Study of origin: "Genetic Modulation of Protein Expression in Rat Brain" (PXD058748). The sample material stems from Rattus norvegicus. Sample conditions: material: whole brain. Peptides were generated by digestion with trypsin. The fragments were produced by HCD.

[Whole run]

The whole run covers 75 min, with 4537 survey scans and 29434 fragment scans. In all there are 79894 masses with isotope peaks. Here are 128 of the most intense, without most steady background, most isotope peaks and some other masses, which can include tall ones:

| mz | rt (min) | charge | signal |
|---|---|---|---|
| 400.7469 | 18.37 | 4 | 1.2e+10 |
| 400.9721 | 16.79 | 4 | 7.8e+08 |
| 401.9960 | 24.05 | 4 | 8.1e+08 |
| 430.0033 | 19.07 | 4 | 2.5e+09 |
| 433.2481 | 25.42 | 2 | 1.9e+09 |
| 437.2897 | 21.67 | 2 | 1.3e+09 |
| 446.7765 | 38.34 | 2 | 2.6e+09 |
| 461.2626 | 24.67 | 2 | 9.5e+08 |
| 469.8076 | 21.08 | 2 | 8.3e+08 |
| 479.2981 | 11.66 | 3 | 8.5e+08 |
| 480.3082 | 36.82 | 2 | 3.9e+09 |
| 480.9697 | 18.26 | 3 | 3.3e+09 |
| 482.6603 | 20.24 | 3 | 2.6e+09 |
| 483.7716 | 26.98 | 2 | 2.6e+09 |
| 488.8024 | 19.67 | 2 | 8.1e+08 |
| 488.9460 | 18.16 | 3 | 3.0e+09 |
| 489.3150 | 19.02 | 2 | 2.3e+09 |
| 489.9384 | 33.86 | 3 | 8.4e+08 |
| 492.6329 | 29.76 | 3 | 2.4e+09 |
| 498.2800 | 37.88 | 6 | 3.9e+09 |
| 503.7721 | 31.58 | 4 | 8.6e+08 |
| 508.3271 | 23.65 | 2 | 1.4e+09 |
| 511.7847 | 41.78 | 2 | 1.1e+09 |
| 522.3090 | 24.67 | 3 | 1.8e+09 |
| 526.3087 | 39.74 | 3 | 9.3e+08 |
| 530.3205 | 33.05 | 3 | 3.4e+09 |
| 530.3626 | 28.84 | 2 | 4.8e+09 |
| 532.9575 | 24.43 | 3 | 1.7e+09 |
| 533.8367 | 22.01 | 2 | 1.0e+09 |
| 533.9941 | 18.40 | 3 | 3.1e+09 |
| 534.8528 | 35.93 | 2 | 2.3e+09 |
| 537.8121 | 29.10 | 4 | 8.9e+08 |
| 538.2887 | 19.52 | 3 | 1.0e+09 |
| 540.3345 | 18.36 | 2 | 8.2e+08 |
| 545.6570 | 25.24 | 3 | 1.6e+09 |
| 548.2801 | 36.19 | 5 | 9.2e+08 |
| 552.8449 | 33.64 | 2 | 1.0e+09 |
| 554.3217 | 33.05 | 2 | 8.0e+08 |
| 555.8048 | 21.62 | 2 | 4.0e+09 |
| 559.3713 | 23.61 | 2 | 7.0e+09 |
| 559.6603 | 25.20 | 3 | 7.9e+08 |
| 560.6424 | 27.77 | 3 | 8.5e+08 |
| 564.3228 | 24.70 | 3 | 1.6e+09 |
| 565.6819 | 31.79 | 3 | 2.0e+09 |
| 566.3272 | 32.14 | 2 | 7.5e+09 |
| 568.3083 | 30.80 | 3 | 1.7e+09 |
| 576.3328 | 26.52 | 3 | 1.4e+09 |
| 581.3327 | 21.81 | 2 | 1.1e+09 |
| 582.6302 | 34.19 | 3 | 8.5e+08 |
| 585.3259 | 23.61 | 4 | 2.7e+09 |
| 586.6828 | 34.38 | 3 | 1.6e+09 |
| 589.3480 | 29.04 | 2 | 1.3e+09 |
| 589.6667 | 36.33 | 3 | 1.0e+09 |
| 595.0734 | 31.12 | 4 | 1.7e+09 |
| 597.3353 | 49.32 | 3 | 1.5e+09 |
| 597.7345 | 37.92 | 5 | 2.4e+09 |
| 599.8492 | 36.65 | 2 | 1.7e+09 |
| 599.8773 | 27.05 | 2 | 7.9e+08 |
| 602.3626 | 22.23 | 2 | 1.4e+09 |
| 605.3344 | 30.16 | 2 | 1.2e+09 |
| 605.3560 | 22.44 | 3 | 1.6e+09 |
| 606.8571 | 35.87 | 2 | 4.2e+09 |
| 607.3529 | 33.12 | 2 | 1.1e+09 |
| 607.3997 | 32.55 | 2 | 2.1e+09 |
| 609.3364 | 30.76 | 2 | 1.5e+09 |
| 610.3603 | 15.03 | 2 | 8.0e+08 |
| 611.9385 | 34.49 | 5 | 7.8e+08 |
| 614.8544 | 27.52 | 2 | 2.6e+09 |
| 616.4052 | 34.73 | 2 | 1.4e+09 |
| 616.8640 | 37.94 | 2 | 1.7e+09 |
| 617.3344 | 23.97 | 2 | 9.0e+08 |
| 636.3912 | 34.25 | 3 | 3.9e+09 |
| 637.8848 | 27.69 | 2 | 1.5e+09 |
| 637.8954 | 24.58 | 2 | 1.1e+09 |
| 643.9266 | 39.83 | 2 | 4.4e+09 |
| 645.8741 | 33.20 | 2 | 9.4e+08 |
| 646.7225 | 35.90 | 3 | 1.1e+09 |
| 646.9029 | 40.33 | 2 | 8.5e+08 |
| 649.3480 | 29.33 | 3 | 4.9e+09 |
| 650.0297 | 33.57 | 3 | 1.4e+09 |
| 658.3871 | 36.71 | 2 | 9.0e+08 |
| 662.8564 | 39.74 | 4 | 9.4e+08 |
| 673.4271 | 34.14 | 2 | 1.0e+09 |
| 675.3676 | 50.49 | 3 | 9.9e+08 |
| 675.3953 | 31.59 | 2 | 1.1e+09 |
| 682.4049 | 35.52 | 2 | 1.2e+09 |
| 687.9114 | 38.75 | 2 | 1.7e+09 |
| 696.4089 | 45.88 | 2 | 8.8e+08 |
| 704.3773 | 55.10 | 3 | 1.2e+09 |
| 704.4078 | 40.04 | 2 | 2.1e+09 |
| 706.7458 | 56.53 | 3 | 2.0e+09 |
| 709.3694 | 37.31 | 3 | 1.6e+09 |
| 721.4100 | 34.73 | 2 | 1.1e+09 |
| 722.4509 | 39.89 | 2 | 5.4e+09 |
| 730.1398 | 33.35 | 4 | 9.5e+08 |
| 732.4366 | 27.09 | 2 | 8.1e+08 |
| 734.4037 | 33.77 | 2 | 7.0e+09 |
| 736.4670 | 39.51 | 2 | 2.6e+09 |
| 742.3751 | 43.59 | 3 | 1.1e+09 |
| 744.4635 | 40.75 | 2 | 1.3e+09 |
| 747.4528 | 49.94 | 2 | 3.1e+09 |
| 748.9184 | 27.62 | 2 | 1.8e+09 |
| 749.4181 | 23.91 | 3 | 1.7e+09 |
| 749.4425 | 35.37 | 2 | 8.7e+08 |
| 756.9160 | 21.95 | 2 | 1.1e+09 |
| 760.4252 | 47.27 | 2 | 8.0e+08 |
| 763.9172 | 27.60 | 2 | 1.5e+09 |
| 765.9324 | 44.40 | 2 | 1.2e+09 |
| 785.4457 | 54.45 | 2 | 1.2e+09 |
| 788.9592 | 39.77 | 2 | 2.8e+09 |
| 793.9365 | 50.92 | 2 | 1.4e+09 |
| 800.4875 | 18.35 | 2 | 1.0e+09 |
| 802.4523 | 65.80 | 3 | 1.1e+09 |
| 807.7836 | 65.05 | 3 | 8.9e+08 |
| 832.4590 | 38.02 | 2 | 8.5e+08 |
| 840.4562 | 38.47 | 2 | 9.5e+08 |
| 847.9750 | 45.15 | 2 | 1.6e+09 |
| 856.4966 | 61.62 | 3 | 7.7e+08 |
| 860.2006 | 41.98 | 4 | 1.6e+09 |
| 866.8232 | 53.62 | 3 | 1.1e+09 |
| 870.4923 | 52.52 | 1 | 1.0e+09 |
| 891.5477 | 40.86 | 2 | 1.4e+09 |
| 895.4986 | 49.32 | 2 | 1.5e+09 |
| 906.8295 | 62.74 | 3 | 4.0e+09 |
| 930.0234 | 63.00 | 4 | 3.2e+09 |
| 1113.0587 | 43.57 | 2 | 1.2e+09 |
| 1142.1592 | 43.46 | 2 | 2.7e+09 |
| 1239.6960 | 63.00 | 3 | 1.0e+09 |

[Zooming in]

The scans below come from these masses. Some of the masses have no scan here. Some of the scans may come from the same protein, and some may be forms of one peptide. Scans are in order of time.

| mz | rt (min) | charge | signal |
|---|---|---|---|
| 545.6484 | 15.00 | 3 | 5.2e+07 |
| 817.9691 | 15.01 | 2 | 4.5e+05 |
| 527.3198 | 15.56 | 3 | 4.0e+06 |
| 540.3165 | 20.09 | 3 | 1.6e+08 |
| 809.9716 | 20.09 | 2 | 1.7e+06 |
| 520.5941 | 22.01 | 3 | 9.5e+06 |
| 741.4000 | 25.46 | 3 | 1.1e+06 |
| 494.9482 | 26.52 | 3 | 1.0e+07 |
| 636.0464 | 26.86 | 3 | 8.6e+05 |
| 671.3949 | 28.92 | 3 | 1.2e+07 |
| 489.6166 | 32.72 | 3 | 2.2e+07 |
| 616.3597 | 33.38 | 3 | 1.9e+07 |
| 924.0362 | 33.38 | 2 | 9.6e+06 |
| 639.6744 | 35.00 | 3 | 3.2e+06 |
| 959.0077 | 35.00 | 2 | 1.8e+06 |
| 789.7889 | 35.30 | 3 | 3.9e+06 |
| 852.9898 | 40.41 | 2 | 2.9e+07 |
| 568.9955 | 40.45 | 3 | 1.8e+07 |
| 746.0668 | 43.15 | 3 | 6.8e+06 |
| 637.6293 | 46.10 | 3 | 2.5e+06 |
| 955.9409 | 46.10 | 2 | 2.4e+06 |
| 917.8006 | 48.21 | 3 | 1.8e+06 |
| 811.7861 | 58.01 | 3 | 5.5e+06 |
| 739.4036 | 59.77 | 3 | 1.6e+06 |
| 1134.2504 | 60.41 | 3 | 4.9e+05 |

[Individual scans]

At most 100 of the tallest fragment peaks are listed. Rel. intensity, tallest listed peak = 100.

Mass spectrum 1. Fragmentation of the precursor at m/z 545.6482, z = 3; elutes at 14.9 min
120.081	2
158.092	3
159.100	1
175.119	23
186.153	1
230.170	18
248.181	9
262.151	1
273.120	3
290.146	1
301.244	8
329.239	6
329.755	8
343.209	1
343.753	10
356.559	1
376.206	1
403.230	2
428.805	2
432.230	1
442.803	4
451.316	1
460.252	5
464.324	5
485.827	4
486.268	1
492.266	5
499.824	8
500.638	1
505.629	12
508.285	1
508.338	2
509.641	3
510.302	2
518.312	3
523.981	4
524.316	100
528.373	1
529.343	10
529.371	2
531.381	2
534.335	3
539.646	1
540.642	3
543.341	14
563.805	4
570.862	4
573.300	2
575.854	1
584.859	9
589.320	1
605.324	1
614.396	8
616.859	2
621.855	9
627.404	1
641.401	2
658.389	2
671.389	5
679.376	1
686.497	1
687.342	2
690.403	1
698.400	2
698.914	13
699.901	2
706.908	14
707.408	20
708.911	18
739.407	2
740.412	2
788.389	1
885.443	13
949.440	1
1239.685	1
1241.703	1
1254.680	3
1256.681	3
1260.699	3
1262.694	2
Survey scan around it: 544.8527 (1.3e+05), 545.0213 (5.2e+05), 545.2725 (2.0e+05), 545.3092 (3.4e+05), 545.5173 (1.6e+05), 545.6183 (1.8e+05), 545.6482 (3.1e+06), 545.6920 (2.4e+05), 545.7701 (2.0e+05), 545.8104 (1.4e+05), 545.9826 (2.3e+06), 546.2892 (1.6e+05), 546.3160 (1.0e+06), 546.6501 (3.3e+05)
Sequence: (+229.16)-VK(+229.16)PTNSM(+15.99)IDR
Conf.: 99%
Source protein: Neural cell adhesion molecule L1 (L1cam, Q05695)
Fragment annotation: 524.32 [precursor-64^3]; 175.12 [y1]; 230.17 [tag ion]; 543.34 [b6^2]; 885.44 [y8-64]; 343.75 [b2^2]; 301.24 [a1]; 499.82 [b5^2]; 329.24 [b1]; 442.80 [b4^2]; 158.09 [y1-17]; 534.34 [b6-18^2]; 273.12 [y2-17]; 616.86 [b7^2]; 573.30 [y5-64]; 403.23 [y3]; 687.34 [y6-64]; 686.50 [b2]; 539.65 [precursor-18^3]; 788.39 [y7-64]; 486.27 [y4-64]; 290.15 [y2]; 949.44 [y8]

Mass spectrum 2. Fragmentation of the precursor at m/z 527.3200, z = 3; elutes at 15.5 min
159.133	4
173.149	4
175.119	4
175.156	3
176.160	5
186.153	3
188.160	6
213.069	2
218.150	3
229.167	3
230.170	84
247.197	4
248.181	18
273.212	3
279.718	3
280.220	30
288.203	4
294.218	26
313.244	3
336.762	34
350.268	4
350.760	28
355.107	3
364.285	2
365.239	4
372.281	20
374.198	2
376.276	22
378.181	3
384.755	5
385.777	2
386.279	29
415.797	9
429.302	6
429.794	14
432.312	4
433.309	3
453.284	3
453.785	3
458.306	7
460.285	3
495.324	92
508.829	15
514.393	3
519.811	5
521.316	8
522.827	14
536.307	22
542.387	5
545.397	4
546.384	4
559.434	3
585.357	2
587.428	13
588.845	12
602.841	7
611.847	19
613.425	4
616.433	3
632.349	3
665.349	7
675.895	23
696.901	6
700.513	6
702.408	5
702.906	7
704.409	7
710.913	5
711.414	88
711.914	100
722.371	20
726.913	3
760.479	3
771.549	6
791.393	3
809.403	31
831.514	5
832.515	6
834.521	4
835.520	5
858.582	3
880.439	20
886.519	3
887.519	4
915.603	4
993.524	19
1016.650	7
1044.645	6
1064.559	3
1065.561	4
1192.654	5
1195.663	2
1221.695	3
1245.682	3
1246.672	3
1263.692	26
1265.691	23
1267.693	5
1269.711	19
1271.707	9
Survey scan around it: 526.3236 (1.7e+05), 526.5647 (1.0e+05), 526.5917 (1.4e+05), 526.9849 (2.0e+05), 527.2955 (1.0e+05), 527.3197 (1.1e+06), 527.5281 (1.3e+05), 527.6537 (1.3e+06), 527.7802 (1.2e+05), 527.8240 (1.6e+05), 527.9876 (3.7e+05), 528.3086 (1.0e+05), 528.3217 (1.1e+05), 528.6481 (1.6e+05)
Sequence: (+229.16)-K(+229.16)LASGEC(+57.02)K(+229.16)
Conf.: 99%
Source protein: ADAM metallopeptidase domain 22 (Adam22, A0A8I5Y6E8)
Fragment annotation: 230.17 [tag ion]; 809.40 [y5]; 386.28 [b3^2]; 350.76 [b2^2]; 294.22 [b1^2]; 376.28 [y1]; 536.31 [y2]; 880.44 [y6]; 722.37 [y4]; 993.52 [y7]; 429.79 [b4^2]; 522.83 [b6^2]; 587.43 [b1]; 521.32 [precursor-18^3]; 665.35 [y3]; 1016.65 [a6]; 458.31 [b5^2]; 602.84 [b7^2]; 771.55 [b3]; 1044.65 [b6]; 700.51 [b2]; 915.60 [b5]; 858.58 [b4]; 559.43 [a1]; 791.39 [y5-18]

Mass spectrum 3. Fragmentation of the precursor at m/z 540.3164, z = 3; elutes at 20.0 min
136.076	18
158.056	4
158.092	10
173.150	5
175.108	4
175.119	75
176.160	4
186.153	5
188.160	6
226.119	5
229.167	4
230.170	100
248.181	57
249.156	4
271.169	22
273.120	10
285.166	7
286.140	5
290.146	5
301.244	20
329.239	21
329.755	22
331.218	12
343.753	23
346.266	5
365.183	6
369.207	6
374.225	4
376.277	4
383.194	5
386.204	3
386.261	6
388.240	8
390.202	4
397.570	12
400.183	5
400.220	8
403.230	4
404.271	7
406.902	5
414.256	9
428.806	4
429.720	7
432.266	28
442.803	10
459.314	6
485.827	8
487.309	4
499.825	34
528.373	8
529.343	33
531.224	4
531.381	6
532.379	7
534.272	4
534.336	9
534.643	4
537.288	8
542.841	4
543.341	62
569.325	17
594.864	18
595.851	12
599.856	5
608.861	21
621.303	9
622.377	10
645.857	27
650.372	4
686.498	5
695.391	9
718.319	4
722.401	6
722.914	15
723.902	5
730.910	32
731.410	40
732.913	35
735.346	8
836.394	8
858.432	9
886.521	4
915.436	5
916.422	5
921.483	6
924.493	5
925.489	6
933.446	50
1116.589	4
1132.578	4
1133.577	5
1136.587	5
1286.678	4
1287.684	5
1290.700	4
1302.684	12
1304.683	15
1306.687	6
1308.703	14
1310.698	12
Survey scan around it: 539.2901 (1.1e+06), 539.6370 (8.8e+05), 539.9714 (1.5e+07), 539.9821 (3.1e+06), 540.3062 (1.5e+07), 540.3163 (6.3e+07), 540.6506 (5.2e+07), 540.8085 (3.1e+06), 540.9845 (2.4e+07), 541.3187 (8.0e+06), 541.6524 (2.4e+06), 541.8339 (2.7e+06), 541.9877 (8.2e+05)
Against scan 1, this peptide measures about 16.00 Da lighter. The peaks in common include scan 1's b2, b2^2, b4^2, b5^2, b6^2, y1, y2 and y3. Moved by the same mass, divided by the ion's charge: that scan's b7^2 to 608.86, y8 to 933.45.
Sequence: (+229.16)-VK(+229.16)PTNSMIDR
Conf.: 99%
Source protein: Neural cell adhesion molecule L1 (L1cam, Q05695)
Fragment annotation: 230.17 [tag ion]; 175.12 [y1]; 543.34 [b6^2]; 933.45 [y8]; 499.83 [b5^2]; 645.86 [y9^2]; 343.75 [b2^2]; 608.86 [b7^2]; 329.24 [b1]; 301.24 [a1]; 722.91 [b9^2]; 442.80 [b4^2]; 158.09 [y1-17]; 273.12 [y2-17]; 534.34 [b6-18^2]; 621.30 [y5]; 836.39 [y7]; 735.35 [y6]; 599.86 [b7-18^2]; 686.50 [b2]; 916.42 [y8-17]; 290.15 [y2]; 915.44 [y8-18]; 400.18 [int. PTNS]; 1290.70 [y9]; 534.27 [y4]; 531.22 [int. PTNSM]; 718.32 [y6-17]; 403.23 [y3]; 534.64 [precursor-17^3]; 386.20 [y3-17]

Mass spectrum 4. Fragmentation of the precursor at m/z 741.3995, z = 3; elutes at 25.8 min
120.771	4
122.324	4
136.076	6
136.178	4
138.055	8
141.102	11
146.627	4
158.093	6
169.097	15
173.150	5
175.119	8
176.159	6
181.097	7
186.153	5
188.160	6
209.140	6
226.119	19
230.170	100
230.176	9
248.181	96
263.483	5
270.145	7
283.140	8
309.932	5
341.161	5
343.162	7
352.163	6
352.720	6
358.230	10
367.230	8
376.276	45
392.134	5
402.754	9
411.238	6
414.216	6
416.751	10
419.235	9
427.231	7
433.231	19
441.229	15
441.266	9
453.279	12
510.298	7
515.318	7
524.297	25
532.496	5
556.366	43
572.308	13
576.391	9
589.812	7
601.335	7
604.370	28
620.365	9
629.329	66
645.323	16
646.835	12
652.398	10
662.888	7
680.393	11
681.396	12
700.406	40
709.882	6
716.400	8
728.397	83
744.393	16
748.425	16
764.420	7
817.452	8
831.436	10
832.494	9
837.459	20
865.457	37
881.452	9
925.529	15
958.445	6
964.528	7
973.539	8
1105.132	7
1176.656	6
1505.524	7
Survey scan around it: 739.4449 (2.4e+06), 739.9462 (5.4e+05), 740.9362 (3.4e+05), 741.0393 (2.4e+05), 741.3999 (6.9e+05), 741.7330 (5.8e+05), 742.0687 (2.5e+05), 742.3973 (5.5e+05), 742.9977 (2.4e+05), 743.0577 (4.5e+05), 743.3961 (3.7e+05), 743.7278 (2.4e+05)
Sequence: (+229.16)-GPGMGVHVPATPQGSPM(+15.99)K(+229.16)
Conf.: 90%
Also possible: (+229.16)-GPGMGVHVP(+15.99)ATPQGSPMK(+229.16) (confidence 5%)
The site of the modification is ambiguous.
Source protein: Tubulin-specific chaperone cofactor E-like protein (Tbcel, Q5PQJ7)
Fragment annotation, assuming the first: 230.17 [tag ion]; 728.40 [b6]; 629.33 [b5]; 376.28 [y1]; 556.37 [y3-64]; 700.41 [a6]; 865.46 [b7]; 837.46 [a7]; 433.23 [b7^2]; 925.53 [y7-64]; 572.31 [b4]; 620.37 [y3]; 441.27 [b3]; 283.14 [int. PQG]; 764.42 [y5]; 270.15 [int. PAT]; 601.34 [a5]; 964.53 [b8]

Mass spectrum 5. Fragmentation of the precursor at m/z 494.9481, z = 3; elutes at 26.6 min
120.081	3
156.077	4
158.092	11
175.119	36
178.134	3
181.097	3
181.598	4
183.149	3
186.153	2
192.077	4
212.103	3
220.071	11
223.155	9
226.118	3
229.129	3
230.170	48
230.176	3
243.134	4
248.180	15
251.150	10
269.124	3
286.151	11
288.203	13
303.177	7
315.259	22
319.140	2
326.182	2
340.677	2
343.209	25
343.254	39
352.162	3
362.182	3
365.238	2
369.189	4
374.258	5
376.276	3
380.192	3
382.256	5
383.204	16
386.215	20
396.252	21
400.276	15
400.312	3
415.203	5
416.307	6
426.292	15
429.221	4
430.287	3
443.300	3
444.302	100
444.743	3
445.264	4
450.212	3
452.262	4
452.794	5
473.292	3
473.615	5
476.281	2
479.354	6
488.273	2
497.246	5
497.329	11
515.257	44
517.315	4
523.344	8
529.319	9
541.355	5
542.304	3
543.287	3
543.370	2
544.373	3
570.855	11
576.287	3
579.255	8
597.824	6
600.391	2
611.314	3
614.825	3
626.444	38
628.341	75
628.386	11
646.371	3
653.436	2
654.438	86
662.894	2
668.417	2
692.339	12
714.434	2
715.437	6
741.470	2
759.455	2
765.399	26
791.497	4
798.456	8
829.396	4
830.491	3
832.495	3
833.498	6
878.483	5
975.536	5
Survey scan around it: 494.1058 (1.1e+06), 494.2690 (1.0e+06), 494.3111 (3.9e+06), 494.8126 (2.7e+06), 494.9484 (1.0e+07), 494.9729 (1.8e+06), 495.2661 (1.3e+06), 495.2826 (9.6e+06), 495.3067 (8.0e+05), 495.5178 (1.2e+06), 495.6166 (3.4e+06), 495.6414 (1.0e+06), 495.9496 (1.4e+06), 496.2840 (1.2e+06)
Sequence: (+229.16)-LTPLHLEM(+15.99)QR
Conf.: 99%
Source protein: Cell cycle and apoptosis regulator 2 (Ccar2, F1LM55)
Fragment annotation: 444.30 [b2]; 654.44 [b4]; 628.34 [y5-64]; 230.17 [tag ion]; 515.26 [y4-64]; 343.25 [b1]; 626.44 [a4]; 175.12 [y1]; 765.40 [y6-64]; 315.26 [a1]; 396.25 [b5^2]; 386.22 [y3-64]; 383.20 [y6-64^2]; 426.29 [b2-18]; 692.34 [y5]; 286.15 [y2-17]; 158.09 [y1-17]; 579.26 [y4]; 523.34 [b3-18]; 303.18 [y2]; 416.31 [a2]; 975.54 [y8-64]; 415.20 [y6^2]; 452.79 [b6^2]; 878.48 [y7-64]; 473.62 [precursor-64^3]; 541.36 [b3]; 517.32 [b7^2]; 791.50 [b5]; 829.40 [y6]; 362.18 [int. HLE-18]; 450.21 [y3]; 380.19 [int. HLE]

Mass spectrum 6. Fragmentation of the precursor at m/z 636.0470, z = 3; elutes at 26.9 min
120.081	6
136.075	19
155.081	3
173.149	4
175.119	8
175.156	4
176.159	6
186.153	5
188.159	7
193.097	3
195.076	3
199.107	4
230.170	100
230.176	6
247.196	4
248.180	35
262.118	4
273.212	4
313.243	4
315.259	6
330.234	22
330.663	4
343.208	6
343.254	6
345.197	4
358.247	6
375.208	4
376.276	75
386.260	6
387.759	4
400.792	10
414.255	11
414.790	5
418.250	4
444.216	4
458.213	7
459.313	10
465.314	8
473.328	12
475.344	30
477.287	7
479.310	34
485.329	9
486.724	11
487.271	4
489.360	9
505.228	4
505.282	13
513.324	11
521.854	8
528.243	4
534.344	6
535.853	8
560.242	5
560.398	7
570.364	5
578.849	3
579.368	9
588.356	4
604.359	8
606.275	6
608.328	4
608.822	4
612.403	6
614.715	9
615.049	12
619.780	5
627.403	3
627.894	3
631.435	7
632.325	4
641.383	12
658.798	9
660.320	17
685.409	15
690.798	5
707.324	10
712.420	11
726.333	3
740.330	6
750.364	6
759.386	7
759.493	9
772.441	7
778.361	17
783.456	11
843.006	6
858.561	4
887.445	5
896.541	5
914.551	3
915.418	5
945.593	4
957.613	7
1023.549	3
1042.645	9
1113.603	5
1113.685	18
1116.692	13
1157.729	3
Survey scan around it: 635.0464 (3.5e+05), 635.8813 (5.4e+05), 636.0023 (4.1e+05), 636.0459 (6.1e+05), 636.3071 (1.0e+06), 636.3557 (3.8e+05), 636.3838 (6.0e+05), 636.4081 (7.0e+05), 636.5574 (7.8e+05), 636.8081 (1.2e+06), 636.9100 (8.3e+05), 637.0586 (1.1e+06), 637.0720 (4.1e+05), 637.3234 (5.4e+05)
Sequence: (+229.16)-K(+229.16)AGLELSPEM(+15.99)K(+229.16)
Conf.: 98%
Source protein: Calbindin (Calb1, P07171)
Fragment annotation: 230.17 [tag ion]; 376.28 [y1]; 479.31 [b5^2]; 685.41 [y4-64]; 615.05 [precursor-64^3 isotope]; 459.31 [y2-64]; 614.72 [precursor-64^3]; 579.37 [b7^2]; 535.85 [b6^2]; 772.44 [y5-64]; 957.61 [b5]; 358.25 [b3^2]; 343.21 [y4-64^2]; 570.36 [b7-18^2]; 414.79 [b4^2]; 588.36 [y3-64]; 375.21 [y4^2]; 627.89 [b8^2]; 1157.73 [b7]

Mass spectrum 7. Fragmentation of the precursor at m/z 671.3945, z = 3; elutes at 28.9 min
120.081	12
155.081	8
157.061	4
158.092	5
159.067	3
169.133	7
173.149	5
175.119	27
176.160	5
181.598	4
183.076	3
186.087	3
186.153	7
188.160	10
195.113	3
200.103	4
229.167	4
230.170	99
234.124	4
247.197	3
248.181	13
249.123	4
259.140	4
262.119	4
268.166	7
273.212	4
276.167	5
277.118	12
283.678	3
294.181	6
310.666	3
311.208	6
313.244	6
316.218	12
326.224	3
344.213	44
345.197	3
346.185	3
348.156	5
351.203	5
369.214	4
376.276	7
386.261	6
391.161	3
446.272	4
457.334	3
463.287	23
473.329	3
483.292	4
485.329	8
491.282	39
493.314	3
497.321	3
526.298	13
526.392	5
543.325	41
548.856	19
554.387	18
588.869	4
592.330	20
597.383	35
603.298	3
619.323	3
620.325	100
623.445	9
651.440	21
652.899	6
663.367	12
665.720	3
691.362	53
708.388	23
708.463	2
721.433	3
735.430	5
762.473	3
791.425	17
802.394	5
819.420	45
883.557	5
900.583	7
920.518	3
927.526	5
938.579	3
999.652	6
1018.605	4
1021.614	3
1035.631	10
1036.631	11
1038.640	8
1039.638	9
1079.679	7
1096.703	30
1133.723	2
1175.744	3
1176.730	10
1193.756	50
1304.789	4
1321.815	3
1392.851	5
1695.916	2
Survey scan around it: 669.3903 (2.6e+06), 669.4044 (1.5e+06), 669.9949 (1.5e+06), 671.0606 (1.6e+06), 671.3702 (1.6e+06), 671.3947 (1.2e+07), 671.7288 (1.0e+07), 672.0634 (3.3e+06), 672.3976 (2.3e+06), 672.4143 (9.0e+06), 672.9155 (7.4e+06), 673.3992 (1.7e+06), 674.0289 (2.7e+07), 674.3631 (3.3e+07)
Sequence: (+229.16)-NFEAQPPVK(+229.16)PGLTR
Conf.: 99%
Source protein: SAM and SH3 domain containing 1 (Sash1, A0A8I6GLI1)
Fragment annotation: 620.33 [b3]; 230.17 [tag ion]; 691.36 [b4]; 1193.76 [y9]; 819.42 [b5]; 344.21 [b1]; 543.33 [y5]; 491.28 [b2]; 597.38 [y9^2]; 1096.70 [y8]; 175.12 [y1]; 463.29 [a2]; 651.44 [int. PPVK(+229.16)]; 592.33 [a3]; 548.86 [y8^2]; 554.39 [int. PVK(+229.16)]; 791.43 [a5]; 526.30 [y5-17]; 663.37 [a4]; 316.22 [a1]; 277.12 [int. FE]; 120.08 [Imm-F]; 1176.73 [y9-17]; 155.08 [int. PG]; 900.58 [y6]; 268.17 [int. PGL]; 1079.68 [y8-17]; 999.65 [y7]; 652.90 [y10-17^2]; 294.18 [int. PPV]; 883.56 [y6-17]; 158.09 [y1-17]; 276.17 [y2]; 1392.85 [y11]; 735.43 [b9^2]; 802.39 [b5-17]; 348.16 [int. FEA]; 249.12 [int. FE-28]; 588.87 [y9-17^2]; 369.21 [int. PGLT]; 259.14 [y2-17]; 1304.79 [y10-17]; 446.27 [y4]; 200.10 [int. AQ]; 665.72 [precursor-17^3]; 603.30 [b3-17]; 1321.82 [y10]; 457.33 [int. VK(+229.16)]; 1175.74 [y9-18]; 195.11 [int. PP]; 708.46 [int. PVK(+229.16)PG]

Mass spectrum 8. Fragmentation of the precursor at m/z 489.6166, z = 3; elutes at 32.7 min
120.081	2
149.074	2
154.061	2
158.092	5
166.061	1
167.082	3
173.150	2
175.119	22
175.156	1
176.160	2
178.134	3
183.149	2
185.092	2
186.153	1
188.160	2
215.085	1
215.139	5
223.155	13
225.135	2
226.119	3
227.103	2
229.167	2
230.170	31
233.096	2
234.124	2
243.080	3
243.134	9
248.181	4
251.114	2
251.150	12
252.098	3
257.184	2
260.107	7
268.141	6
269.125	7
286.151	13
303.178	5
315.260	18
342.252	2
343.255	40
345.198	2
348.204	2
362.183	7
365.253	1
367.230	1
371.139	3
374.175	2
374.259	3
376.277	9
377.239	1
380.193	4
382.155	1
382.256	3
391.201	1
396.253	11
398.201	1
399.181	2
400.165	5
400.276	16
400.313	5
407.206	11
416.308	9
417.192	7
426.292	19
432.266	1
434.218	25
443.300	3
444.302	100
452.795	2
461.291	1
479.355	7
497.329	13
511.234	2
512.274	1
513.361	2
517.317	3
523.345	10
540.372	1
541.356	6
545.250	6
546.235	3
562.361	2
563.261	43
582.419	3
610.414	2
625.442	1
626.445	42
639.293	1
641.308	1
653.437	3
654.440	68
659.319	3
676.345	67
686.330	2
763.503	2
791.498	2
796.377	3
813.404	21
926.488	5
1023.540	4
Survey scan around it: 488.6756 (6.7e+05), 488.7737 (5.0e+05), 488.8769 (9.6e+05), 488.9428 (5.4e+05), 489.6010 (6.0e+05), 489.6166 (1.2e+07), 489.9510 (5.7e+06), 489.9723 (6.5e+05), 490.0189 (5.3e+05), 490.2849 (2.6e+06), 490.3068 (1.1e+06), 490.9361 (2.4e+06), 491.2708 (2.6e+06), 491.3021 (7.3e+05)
Against scan 5, the neutral mass is about 15.99 Da lighter. The peaks in common include scan 5's b3, b4, b5, b5^2, b6^2, b7^2, y1 and y2. Moved by the same mass, divided by the ion's charge: scan 5's y3 to 434.22, y4 to 563.26, y5 to 676.35, y6 to 813.40, y6^2 to 407.21.
Sequence: (+229.16)-LTPLHLEMQR
Conf.: 99%
Source protein: Cell cycle and apoptosis regulator 2 (Ccar2, F1LM55)
Fragment annotation: 444.30 [b2]; 654.44 [b4]; 676.35 [y5]; 563.26 [y4]; 626.45 [a4]; 343.26 [b1]; 230.17 [tag ion]; 434.22 [y3]; 175.12 [y1]; 813.40 [y6]; 426.29 [b2-18]; 315.26 [a1]; 286.15 [y2-17]; 223.16 [int. LH-28]; 251.15 [int. LH]; 396.25 [b5^2]; 407.21 [y6^2]; 523.35 [b3-18]; 416.31 [a2]; 243.13 [int. LE]; 417.19 [y3-17]; 362.18 [int. HLE-18]; 260.11 [int. MQ]; 545.25 [y4-18]; 541.36 [b3]; 215.14 [int. LE-28]; 303.18 [y2]; 158.09 [y1-17]; 926.49 [y7]; 1023.54 [y8]; 380.19 [int. HLE]; 659.32 [y5-17]; 796.38 [y6-17]; 517.32 [b7^2]; 546.24 [y4-17]; 511.23 [int. HLEM]; 452.80 [b6^2]; 513.36 [a3]; 791.50 [b5]; 348.20 [int. PLH]; 763.50 [a5]; 374.18 [int. LEM]; 512.27 [y8^2]; 461.29 [int. PLHL]; 398.20 [y6-18^2]

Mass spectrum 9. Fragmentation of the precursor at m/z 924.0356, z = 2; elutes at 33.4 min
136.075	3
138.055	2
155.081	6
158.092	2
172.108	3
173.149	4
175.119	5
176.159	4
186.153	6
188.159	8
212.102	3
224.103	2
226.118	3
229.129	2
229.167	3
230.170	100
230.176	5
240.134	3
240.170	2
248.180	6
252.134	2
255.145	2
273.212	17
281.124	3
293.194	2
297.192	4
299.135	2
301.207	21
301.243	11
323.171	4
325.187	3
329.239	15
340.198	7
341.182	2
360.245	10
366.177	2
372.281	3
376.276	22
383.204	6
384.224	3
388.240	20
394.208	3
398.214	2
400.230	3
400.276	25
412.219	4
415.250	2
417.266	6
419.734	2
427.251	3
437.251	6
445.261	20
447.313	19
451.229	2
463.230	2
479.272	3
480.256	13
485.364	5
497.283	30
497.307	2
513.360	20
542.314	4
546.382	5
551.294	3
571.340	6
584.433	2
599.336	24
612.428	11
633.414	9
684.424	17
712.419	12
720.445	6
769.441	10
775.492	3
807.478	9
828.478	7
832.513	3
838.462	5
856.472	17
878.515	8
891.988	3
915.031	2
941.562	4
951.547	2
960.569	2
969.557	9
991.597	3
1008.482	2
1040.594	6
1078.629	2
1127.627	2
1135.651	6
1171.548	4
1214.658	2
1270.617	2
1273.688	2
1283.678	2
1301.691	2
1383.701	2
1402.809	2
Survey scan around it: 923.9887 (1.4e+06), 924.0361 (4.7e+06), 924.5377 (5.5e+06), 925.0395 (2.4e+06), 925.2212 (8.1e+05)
Sequence: (+229.16)-ASGPGLGSLASSSVAK(+229.16)
Conf.: 99%
Source protein: APC membrane recruitment protein 2 (Amer2, A0A0G2JWK6)
Fragment annotation: 230.17 [tag ion]; 599.34 [b5]; 376.28 [y1]; 301.21 [b1]; 388.24 [b2]; 445.26 [b3]; 447.31 [y2]; 684.42 [a6]; 273.21 [a1]; 856.47 [b8]; 712.42 [b6]; 769.44 [b7]; 360.25 [a2]; 807.48 [y6]; 633.41 [y4]; 969.56 [b9]; 878.52 [y7]; 828.48 [a8]; 720.45 [y5]; 1040.59 [b10]; 1135.65 [y10]; 417.27 [a3]; 571.34 [a5]; 546.38 [y3]; 838.46 [b8-18]; 941.56 [a9]; 412.22 [int. PGLGS]; 542.31 [b4]; 325.19 [int. GPGL]; 427.25 [b3-18]; 991.60 [y8]; 212.10 [int. GPG]; 1283.68 [b13-18]; 299.14 [int. SGPG]; 1127.63 [b11]; 1301.69 [b13]; 1402.81 [y13]; 1273.69 [a13]; 1078.63 [y9]; 915.03 [precursor-18^2]; 951.55 [b9-18]; 1214.66 [b12]
Likely interfering peptide: (+229.16)-VALVYGQM(+15.99)NEPPGAR (2+, m/z 923.99): 175.12 [y1]; 400.23 [y4]; 400.28 [b2]; 497.28 [y5]; 513.36 [b3]; 612.43 [b4]; 775.49 [b5]; 832.51 [b6]; 960.57 [b7]

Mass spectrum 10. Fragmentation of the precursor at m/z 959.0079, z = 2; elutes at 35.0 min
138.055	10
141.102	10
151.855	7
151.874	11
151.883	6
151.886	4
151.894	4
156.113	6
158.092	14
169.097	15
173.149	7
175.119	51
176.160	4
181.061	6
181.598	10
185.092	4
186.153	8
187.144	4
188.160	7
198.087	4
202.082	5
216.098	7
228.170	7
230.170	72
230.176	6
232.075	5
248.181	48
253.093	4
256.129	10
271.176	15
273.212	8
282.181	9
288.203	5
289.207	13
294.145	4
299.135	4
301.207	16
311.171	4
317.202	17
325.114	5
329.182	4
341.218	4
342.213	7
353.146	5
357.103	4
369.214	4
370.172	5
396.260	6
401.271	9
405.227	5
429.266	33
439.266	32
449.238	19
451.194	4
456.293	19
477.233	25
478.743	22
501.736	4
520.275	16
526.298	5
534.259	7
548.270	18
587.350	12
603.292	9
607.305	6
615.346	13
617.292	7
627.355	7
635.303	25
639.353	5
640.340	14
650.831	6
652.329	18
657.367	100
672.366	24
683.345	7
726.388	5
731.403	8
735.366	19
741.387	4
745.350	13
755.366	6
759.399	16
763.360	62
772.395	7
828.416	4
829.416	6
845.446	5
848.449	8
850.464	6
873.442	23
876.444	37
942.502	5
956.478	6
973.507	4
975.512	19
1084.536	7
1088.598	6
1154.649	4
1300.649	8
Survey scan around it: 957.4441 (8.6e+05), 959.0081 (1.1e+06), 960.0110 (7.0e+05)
Sequence: (+229.16)-SC(+57.02)ASQLVLGDNSPALR
Conf.: 99%
Source protein: Aspartate aminotransferase, cytoplasmic (Got1, P13221)
Fragment annotation: 657.37 [y6]; 230.17 [tag ion]; 763.36 [b5]; 175.12 [y1]; 876.44 [b6]; 439.27 [y4-17]; 635.30 [b4]; 477.23 [b2]; 456.29 [y4]; 449.24 [a2]; 735.37 [a5]; 975.51 [b7]; 548.27 [b3]; 317.20 [b1]; 520.28 [a3]; 271.18 [y2-17]; 169.10 [int. PA]; 640.34 [y6-17]; 158.09 [y1-17]; 745.35 [b5-18]; 289.21 [a1]; 141.10 [int. PA-28]; 256.13 [int. SPA]; 282.18 [int. PAL]; 848.45 [a6]; 342.21 [y3-17]; 772.40 [y7]; 216.10 [int. SQ]; 617.29 [b4-18]; 755.37 [y7-17]; 607.31 [a4]; 829.42 [y8]; 1088.60 [b8]; 942.50 [y9]; 639.35 [y6-18]; 202.08 [int. NS]; 288.20 [y2]; 526.30 [y5-17]; 232.08 [int. C(+57.02)A]; 370.17 [int. NSPA]; 299.14 [int. NSP]; 329.18 [int. SQL]; 185.09 [int. SP]; 369.21 [int. SPAL]; 311.17 [int. SQL-18]; 198.09 [int. SQ-18]; 341.22 [int. QLV]; 1154.65 [y11]

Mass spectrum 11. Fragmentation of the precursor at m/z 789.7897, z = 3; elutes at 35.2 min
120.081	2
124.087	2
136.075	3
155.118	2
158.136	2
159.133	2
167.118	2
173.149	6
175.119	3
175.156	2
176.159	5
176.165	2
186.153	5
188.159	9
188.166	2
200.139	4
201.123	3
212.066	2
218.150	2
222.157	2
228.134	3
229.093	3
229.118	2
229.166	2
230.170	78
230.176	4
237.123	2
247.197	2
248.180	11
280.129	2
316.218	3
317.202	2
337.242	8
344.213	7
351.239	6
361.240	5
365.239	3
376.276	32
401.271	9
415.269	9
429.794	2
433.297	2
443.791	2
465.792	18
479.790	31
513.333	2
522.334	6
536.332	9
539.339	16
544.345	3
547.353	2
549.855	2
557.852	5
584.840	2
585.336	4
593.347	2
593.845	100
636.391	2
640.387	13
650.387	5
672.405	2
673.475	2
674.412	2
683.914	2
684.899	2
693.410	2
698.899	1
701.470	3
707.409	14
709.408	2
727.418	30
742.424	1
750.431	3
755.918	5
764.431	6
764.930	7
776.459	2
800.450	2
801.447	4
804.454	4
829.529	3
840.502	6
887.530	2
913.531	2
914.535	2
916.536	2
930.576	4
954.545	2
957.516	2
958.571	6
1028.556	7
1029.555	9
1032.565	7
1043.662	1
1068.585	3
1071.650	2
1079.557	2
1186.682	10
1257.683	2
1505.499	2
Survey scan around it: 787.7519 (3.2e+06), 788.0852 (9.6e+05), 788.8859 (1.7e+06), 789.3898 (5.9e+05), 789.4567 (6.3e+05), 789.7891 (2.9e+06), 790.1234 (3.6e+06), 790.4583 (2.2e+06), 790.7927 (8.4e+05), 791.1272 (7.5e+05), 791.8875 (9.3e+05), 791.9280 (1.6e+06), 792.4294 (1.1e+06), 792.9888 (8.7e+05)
Sequence: (+229.16)-NK(+229.16)QELDINNISTYK(+229.16)
Conf.: 99%
Source protein: Calbindin (Calb1, P07171)
Fragment annotation: 593.85 [b6^2]; 230.17 [tag ion]; 376.28 [y1]; 479.79 [b4^2]; 727.42 [y4]; 539.34 [y2]; 707.41 [b8^2]; 640.39 [y3]; 1186.68 [b6]; 415.27 [b3^2]; 536.33 [b5^2]; 764.93 [b9^2 isotope]; 344.21 [b1]; 764.43 [b9^2]; 840.50 [y5]; 351.24 [b2^2]; 958.57 [b4]; 650.39 [b7^2]; 755.92 [b9-17^2]; 585.34 [b6-17^2]; 200.14 [int. IN-28]; 930.58 [a4]; 829.53 [b3]; 316.22 [a1]; 136.08 [Imm-Y]; 701.47 [b2]; 229.09 [int. NN]; 228.13 [int. IN]; 201.12 [int. IS]; 1068.59 [y7]; 954.55 [y6]; 584.84 [b6-18^2]; 673.48 [a2]; 229.12 [int. LD]; 709.41 [y4-18]; 1071.65 [b5]; 698.90 [b8-17^2]; 1043.66 [a5]

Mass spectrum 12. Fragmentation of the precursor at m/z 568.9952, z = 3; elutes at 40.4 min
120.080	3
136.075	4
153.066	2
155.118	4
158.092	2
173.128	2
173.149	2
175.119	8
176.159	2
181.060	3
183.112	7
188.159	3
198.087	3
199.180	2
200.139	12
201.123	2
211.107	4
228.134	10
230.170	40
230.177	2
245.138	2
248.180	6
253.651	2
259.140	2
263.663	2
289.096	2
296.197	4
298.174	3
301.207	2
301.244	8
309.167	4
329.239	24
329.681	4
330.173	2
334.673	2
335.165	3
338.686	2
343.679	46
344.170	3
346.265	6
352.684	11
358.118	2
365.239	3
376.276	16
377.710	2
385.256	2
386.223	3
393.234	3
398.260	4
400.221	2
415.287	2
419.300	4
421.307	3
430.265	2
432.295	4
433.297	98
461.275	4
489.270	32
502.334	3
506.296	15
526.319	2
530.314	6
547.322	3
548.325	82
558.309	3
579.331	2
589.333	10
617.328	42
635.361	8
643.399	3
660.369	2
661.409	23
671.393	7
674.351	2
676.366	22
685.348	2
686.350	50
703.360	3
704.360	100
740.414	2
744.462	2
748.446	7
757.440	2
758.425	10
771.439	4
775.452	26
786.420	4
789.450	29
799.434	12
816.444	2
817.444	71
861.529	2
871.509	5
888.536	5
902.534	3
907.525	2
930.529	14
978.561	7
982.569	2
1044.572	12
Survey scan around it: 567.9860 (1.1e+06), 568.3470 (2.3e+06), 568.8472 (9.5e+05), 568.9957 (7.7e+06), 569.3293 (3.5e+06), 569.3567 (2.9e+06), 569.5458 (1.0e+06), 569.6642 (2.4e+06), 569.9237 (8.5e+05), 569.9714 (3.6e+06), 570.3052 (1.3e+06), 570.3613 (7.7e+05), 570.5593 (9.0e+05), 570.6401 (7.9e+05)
Sequence: (+229.16)-VC(+57.02)QSLINLDGK(+229.16)
Conf.: 99%
Source protein: Type 2 phosphatidylinositol 4,5-bisphosphate 4-phosphatase (Pip4p2, Q4V888)
Fragment annotation: 704.36 [b4]; 433.30 [y2]; 548.33 [y3]; 817.44 [b5]; 686.35 [b4-18]; 617.33 [b3]; 230.17 [tag ion]; 489.27 [b2]; 789.45 [a5]; 775.45 [y5]; 329.24 [b1]; 661.41 [y4]; 676.37 [a4]; 376.28 [y1]; 930.53 [b6]; 200.14 [int. IN-28]; 1044.57 [b7]; 799.43 [b5-18]; 589.33 [a3]; 758.43 [y5-17]; 228.13 [int. IN]; 301.24 [a1]; 183.11 [int. SL-18]; 530.31 [y3-18]; 871.51 [y6-17]; 888.54 [y6]; 461.28 [a2]; 902.53 [a6]; 643.40 [y4-18]; 201.12 [int. SL]; 415.29 [y2-18]; 173.13 [int. SL-28]; 289.10 [int. C(+57.02)Q]; 757.44 [y5-18]

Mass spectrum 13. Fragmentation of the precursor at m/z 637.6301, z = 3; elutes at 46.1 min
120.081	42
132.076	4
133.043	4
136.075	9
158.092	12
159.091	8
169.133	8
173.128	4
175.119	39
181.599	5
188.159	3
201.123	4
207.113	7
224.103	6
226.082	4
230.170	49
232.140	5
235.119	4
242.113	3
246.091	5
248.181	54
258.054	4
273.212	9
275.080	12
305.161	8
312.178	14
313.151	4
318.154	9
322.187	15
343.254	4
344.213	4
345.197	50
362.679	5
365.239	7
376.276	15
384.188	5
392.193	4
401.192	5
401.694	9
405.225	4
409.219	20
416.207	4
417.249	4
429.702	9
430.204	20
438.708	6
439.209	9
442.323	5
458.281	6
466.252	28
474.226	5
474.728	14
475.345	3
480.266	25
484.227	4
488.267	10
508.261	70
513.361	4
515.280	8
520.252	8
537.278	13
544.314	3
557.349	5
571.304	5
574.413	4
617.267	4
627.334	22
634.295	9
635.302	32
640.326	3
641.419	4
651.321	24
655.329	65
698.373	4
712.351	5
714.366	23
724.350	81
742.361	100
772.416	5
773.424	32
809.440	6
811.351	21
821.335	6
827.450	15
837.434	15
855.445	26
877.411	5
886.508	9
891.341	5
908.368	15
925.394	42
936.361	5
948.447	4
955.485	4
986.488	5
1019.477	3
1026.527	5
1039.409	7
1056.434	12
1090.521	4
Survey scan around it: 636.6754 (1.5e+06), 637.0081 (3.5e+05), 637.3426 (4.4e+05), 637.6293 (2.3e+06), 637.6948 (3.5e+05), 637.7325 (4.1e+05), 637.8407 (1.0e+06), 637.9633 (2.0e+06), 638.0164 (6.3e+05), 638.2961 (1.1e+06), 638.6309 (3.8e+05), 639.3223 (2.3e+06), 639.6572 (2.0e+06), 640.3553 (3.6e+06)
Sequence: (+229.16)-DYFSLMNC(+57.02)NQSFR
Conf.: 99%
Source protein: Iron-sulfur cluster co-chaperone protein HscB (Hscb, D3ZME7)
Fragment annotation: 742.36 [b4]; 724.35 [b4-18]; 508.26 [b2]; 655.33 [b3]; 345.20 [b1]; 230.17 [tag ion]; 120.08 [Imm-F]; 925.39 [y7]; 175.12 [y1]; 855.45 [b5]; 480.27 [a2]; 651.32 [y5]; 714.37 [a4]; 627.33 [a3]; 811.35 [y6]; 409.22 [y3]; 827.45 [a5]; 837.43 [b5-18]; 322.19 [y2]; 908.37 [y7-17]; 537.28 [y4]; 1056.43 [y8]; 275.08 [int. NC(+57.02)]; 158.09 [y1-17]; 634.30 [y5-17]; 136.08 [Imm-Y]; 305.16 [y2-17]; 520.25 [y4-17]; 1039.41 [y8-17]; 246.09 [int. MN]; 986.49 [b6]; 173.13 [int. SL-28]; 133.04 [Imm-C(cam)]; 201.12 [int. SL]; 392.19 [y3-17]

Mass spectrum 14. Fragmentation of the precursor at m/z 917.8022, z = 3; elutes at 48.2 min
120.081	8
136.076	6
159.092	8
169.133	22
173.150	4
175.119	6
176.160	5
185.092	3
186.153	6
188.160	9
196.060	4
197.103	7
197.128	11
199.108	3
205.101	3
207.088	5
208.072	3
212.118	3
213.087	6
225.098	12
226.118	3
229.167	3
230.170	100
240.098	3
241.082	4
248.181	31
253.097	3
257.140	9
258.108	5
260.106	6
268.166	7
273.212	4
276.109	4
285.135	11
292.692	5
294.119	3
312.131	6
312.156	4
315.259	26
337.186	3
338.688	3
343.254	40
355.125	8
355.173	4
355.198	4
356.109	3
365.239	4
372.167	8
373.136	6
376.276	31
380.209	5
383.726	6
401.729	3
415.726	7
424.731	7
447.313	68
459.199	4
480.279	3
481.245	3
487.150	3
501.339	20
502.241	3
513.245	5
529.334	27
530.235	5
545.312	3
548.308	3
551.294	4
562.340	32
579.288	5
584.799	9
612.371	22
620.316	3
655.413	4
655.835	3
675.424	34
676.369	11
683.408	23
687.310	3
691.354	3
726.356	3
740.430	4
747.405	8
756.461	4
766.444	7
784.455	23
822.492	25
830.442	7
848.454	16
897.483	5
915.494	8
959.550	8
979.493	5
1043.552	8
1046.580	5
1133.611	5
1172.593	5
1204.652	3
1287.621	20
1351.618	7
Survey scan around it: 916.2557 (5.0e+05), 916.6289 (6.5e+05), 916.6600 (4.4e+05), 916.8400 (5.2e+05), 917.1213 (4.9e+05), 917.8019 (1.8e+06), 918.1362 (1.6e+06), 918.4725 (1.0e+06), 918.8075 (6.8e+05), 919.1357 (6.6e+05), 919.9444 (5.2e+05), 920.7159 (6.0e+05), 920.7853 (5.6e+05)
Sequence: (+229.16)-LWM(+15.99)ATMQEDPVASSHFIDAK(+229.16)
Conf.: 99%
Source protein: Glutathione S-transferase omega-1 (Gsto1, Q9Z339)
Fragment annotation: 230.17 [tag ion]; 447.31 [y2]; 343.25 [b1]; 675.42 [y4]; 562.34 [y3]; 376.28 [y1]; 529.33 [b2]; 315.26 [a1]; 822.49 [y5]; 683.41 [b4-64]; 784.46 [b5-64]; 612.37 [b3-64]; 169.13 [int. PV-28]; 1287.62 [b9-64]; 501.34 [a2]; 848.45 [b5]; 225.10 [int. SH]; 197.13 [int. PV]; 676.37 [b3]; 285.14 [int. HF]; 257.14 [int. HF-28]; 747.41 [b4]; 120.08 [Imm-F]; 355.13 [int. QED-18]; 372.17 [int. SHF]; 1043.55 [b7-64]; 959.55 [y6]; 915.49 [b6-64]; 159.09 [Imm-W]; 197.10 [int. SH-28]; 1351.62 [b9]; 268.17 [int. PVA]; 830.44 [b5-18]; 312.13 [int. SSH]; 260.11 [int. MQ]; 373.14 [int. QED]; 213.09 [int. DP]; 1172.59 [b8-64]; 1046.58 [y7]; 207.09 [int. SH-18]; 1133.61 [y8]; 979.49 [b6]; 258.11 [int. QE]; 579.29 [int. PVASSH]; 513.25 [int. HFID]; 312.16 [int. DPV]; 459.20 [int. SSHF]; 355.20 [int. PVAS]; 480.28 [y6^2]; 294.12 [int. SSH-18]; 240.10 [int. QE-18]; 1204.65 [y9]; 545.31 [y3-17]; 185.09 [int. DP-28]

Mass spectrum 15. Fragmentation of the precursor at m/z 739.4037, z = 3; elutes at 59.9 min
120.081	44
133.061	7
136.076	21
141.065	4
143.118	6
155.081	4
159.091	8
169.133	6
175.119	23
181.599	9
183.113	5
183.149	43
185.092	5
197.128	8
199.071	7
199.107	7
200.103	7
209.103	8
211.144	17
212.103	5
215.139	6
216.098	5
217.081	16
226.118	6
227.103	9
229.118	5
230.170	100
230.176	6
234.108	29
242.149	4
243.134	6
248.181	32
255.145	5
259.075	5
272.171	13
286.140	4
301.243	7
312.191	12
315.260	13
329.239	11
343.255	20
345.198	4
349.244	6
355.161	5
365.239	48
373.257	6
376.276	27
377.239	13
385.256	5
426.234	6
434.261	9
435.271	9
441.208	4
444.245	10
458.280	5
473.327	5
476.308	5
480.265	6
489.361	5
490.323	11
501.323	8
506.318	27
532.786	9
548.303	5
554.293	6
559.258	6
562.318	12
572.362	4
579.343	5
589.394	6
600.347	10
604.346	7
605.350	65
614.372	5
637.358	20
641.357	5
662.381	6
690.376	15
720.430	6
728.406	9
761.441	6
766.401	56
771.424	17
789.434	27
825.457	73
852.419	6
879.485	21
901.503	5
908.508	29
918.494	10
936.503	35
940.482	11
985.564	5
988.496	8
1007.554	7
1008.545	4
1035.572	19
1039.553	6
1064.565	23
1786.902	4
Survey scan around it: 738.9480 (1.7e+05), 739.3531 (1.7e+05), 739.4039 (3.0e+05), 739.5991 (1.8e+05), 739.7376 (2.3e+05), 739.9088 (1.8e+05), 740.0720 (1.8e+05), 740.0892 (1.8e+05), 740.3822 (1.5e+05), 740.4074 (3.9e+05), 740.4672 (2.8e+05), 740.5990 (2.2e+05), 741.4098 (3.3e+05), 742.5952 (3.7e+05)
Sequence: (+229.16)-IYMELQGLVDPQSQLPR
Conf.: 99%
Source protein: Valine--tRNA ligase, mitochondrial (Vars2, Q6MG21)
Fragment annotation: 230.17 [tag ion]; 825.46 [y7]; 766.40 [b4]; 506.32 [b2]; 1064.57 [b7]; 175.12 [y1]; 136.08 [Imm-Y]; 879.49 [b5]; 637.36 [b3]; 343.26 [b1]; 272.17 [y2]; 315.26 [a1]; 940.48 [y8]; 600.35 [y5]; 728.41 [y6]; 426.23 [int. SQLP]; 1039.55 [y9]; 554.29 [int. PQSQL]; 385.26 [y3]; 255.15 [y2-17]; 441.21 [int. PQSQ]

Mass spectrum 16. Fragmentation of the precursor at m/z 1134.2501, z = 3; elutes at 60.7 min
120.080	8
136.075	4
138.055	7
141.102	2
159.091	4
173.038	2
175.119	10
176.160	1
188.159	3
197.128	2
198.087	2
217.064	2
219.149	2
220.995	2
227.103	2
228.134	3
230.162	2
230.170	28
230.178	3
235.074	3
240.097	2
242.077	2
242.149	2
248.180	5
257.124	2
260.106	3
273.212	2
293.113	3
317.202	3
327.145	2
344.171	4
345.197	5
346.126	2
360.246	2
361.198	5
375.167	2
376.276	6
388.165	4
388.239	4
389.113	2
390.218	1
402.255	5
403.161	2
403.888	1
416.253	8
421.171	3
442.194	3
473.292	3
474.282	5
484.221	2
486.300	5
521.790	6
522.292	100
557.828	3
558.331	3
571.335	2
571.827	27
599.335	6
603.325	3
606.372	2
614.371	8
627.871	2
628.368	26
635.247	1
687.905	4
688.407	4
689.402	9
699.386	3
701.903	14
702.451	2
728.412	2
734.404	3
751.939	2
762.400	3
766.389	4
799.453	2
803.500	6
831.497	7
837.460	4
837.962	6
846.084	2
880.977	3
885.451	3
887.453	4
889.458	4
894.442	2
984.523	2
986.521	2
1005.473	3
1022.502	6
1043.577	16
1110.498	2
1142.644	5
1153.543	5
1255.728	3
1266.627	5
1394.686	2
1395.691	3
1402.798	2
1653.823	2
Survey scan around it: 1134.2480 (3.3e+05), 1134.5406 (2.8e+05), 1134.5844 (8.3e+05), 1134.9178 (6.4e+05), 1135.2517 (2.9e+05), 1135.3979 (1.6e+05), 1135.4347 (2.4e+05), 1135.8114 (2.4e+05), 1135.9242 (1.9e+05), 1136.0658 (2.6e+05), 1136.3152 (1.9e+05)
Sequence: (+229.16)-DK(+229.16)EPDVLFVGDSM(+15.99)VQLMQQYEIWR
Conf.: 99%
Source protein: Platelet-activating factor acetylhydrolase IB subunit alpha2 (Pafah1b2, O35264)
Fragment annotation: 522.29 [b5^2]; 230.17 [tag ion]; 571.83 [b6^2]; 628.37 [b7^2]; 1043.58 [b5]; 701.90 [b8^2]; 175.12 [y1]; 120.08 [Imm-F]; 416.25 [b3^2]; 831.50 [b3]; 1022.50 [y7]; 803.50 [a3]; 837.96 [b11^2 isotope]; 361.20 [y2]; 1142.64 [b6]; 1153.54 [y8]; 1266.63 [y9]; 474.28 [y3]; 345.20 [b1]; 136.08 [Imm-Y]; 837.46 [b11^2]; 344.17 [y2-17]; 159.09 [Imm-W]; 766.39 [y5]; 388.17 [int. MQQ]; 293.11 [int. YE]; 699.39 [int. K(+229.16)EPD]; 1255.73 [b7]; 317.20 [a1]; 235.07 [int. SM(+15.99)]; 880.98 [b12^2]; 603.33 [y4]; 1005.47 [y7-17]; 260.11 [int. MQ]; 228.13 [int. VQ]; 1395.69 [y10 isotope]; 421.17 [int. QYE]; 403.16 [int. QYE-18]; 702.45 [b2]; 894.44 [y6]; 1394.69 [y10]; 257.12 [int. QQ]; 1402.80 [b8]; 375.17 [int. M(+15.99)VQ]; 227.10 [int. EP]; 242.15 [int. QL]; 217.06 [int. SM(+15.99)-18]

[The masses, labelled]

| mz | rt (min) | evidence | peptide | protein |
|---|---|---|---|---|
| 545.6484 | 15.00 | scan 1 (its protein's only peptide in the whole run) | (+229.16)-VK(+229.16)PTNSM(+15.99)IDR | L1cam (rests on one peptide) |
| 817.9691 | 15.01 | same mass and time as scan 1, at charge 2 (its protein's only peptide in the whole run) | (+229.16)-VK(+229.16)PTNSM(+15.99)IDR | L1cam (rests on one peptide) |
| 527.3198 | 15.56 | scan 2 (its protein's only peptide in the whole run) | (+229.16)-K(+229.16)LASGEC(+57.02)K(+229.16) | Adam22 (rests on one peptide) |
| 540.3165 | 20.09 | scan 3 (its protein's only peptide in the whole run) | (+229.16)-VK(+229.16)PTNSMIDR | L1cam (rests on one peptide) |
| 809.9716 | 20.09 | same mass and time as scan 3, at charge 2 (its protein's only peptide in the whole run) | (+229.16)-VK(+229.16)PTNSMIDR | L1cam (rests on one peptide) |
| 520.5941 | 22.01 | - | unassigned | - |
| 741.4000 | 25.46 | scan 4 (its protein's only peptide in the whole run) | (+229.16)-GPGMGVHVPATPQGSPM(+15.99)K(+229.16) (site uncertain) | Tbcel (rests on one peptide) |
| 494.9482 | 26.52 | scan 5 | (+229.16)-LTPLHLEM(+15.99)QR | Ccar2 |
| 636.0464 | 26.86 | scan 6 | (+229.16)-K(+229.16)AGLELSPEM(+15.99)K(+229.16) | Calb1 |
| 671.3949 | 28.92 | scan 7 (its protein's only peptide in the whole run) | (+229.16)-NFEAQPPVK(+229.16)PGLTR | Sash1 (rests on one peptide) |
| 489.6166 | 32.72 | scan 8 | (+229.16)-LTPLHLEMQR | Ccar2 |
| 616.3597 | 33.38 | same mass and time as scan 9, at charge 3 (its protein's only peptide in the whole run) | (+229.16)-ASGPGLGSLASSSVAK(+229.16) | Amer2 (rests on one peptide) |
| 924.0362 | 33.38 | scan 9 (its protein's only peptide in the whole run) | (+229.16)-ASGPGLGSLASSSVAK(+229.16) | Amer2 (rests on one peptide) |
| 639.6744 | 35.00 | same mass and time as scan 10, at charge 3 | (+229.16)-SC(+57.02)ASQLVLGDNSPALR | Got1 |
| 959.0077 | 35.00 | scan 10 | (+229.16)-SC(+57.02)ASQLVLGDNSPALR | Got1 |
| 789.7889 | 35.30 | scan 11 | (+229.16)-NK(+229.16)QELDINNISTYK(+229.16) | Calb1 |
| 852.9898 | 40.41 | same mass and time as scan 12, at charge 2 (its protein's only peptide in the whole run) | (+229.16)-VC(+57.02)QSLINLDGK(+229.16) | Pip4p2 (rests on one peptide) |
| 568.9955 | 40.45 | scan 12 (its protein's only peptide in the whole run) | (+229.16)-VC(+57.02)QSLINLDGK(+229.16) | Pip4p2 (rests on one peptide) |
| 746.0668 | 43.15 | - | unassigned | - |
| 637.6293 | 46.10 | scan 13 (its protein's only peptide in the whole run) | (+229.16)-DYFSLMNC(+57.02)NQSFR | Hscb (rests on one peptide) |
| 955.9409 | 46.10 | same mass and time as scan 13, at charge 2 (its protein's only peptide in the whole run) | (+229.16)-DYFSLMNC(+57.02)NQSFR | Hscb (rests on one peptide) |
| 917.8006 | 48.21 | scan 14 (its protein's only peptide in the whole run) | (+229.16)-LWM(+15.99)ATMQEDPVASSHFIDAK(+229.16) | Gsto1 (rests on one peptide) |
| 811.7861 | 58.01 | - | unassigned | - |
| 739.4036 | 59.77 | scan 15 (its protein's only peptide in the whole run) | (+229.16)-IYMELQGLVDPQSQLPR | Vars2 (rests on one peptide) |
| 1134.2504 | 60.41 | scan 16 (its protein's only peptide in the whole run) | (+229.16)-DK(+229.16)EPDVLFVGDSM(+15.99)VQLMQQYEIWR | Pafah1b2 (rests on one peptide) |

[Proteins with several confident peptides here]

- Scans 6 and 11: 2 peptides of Calbindin (Calb1, P07171). These scans cover residues 49-59 and 222-235 of its 261 residues.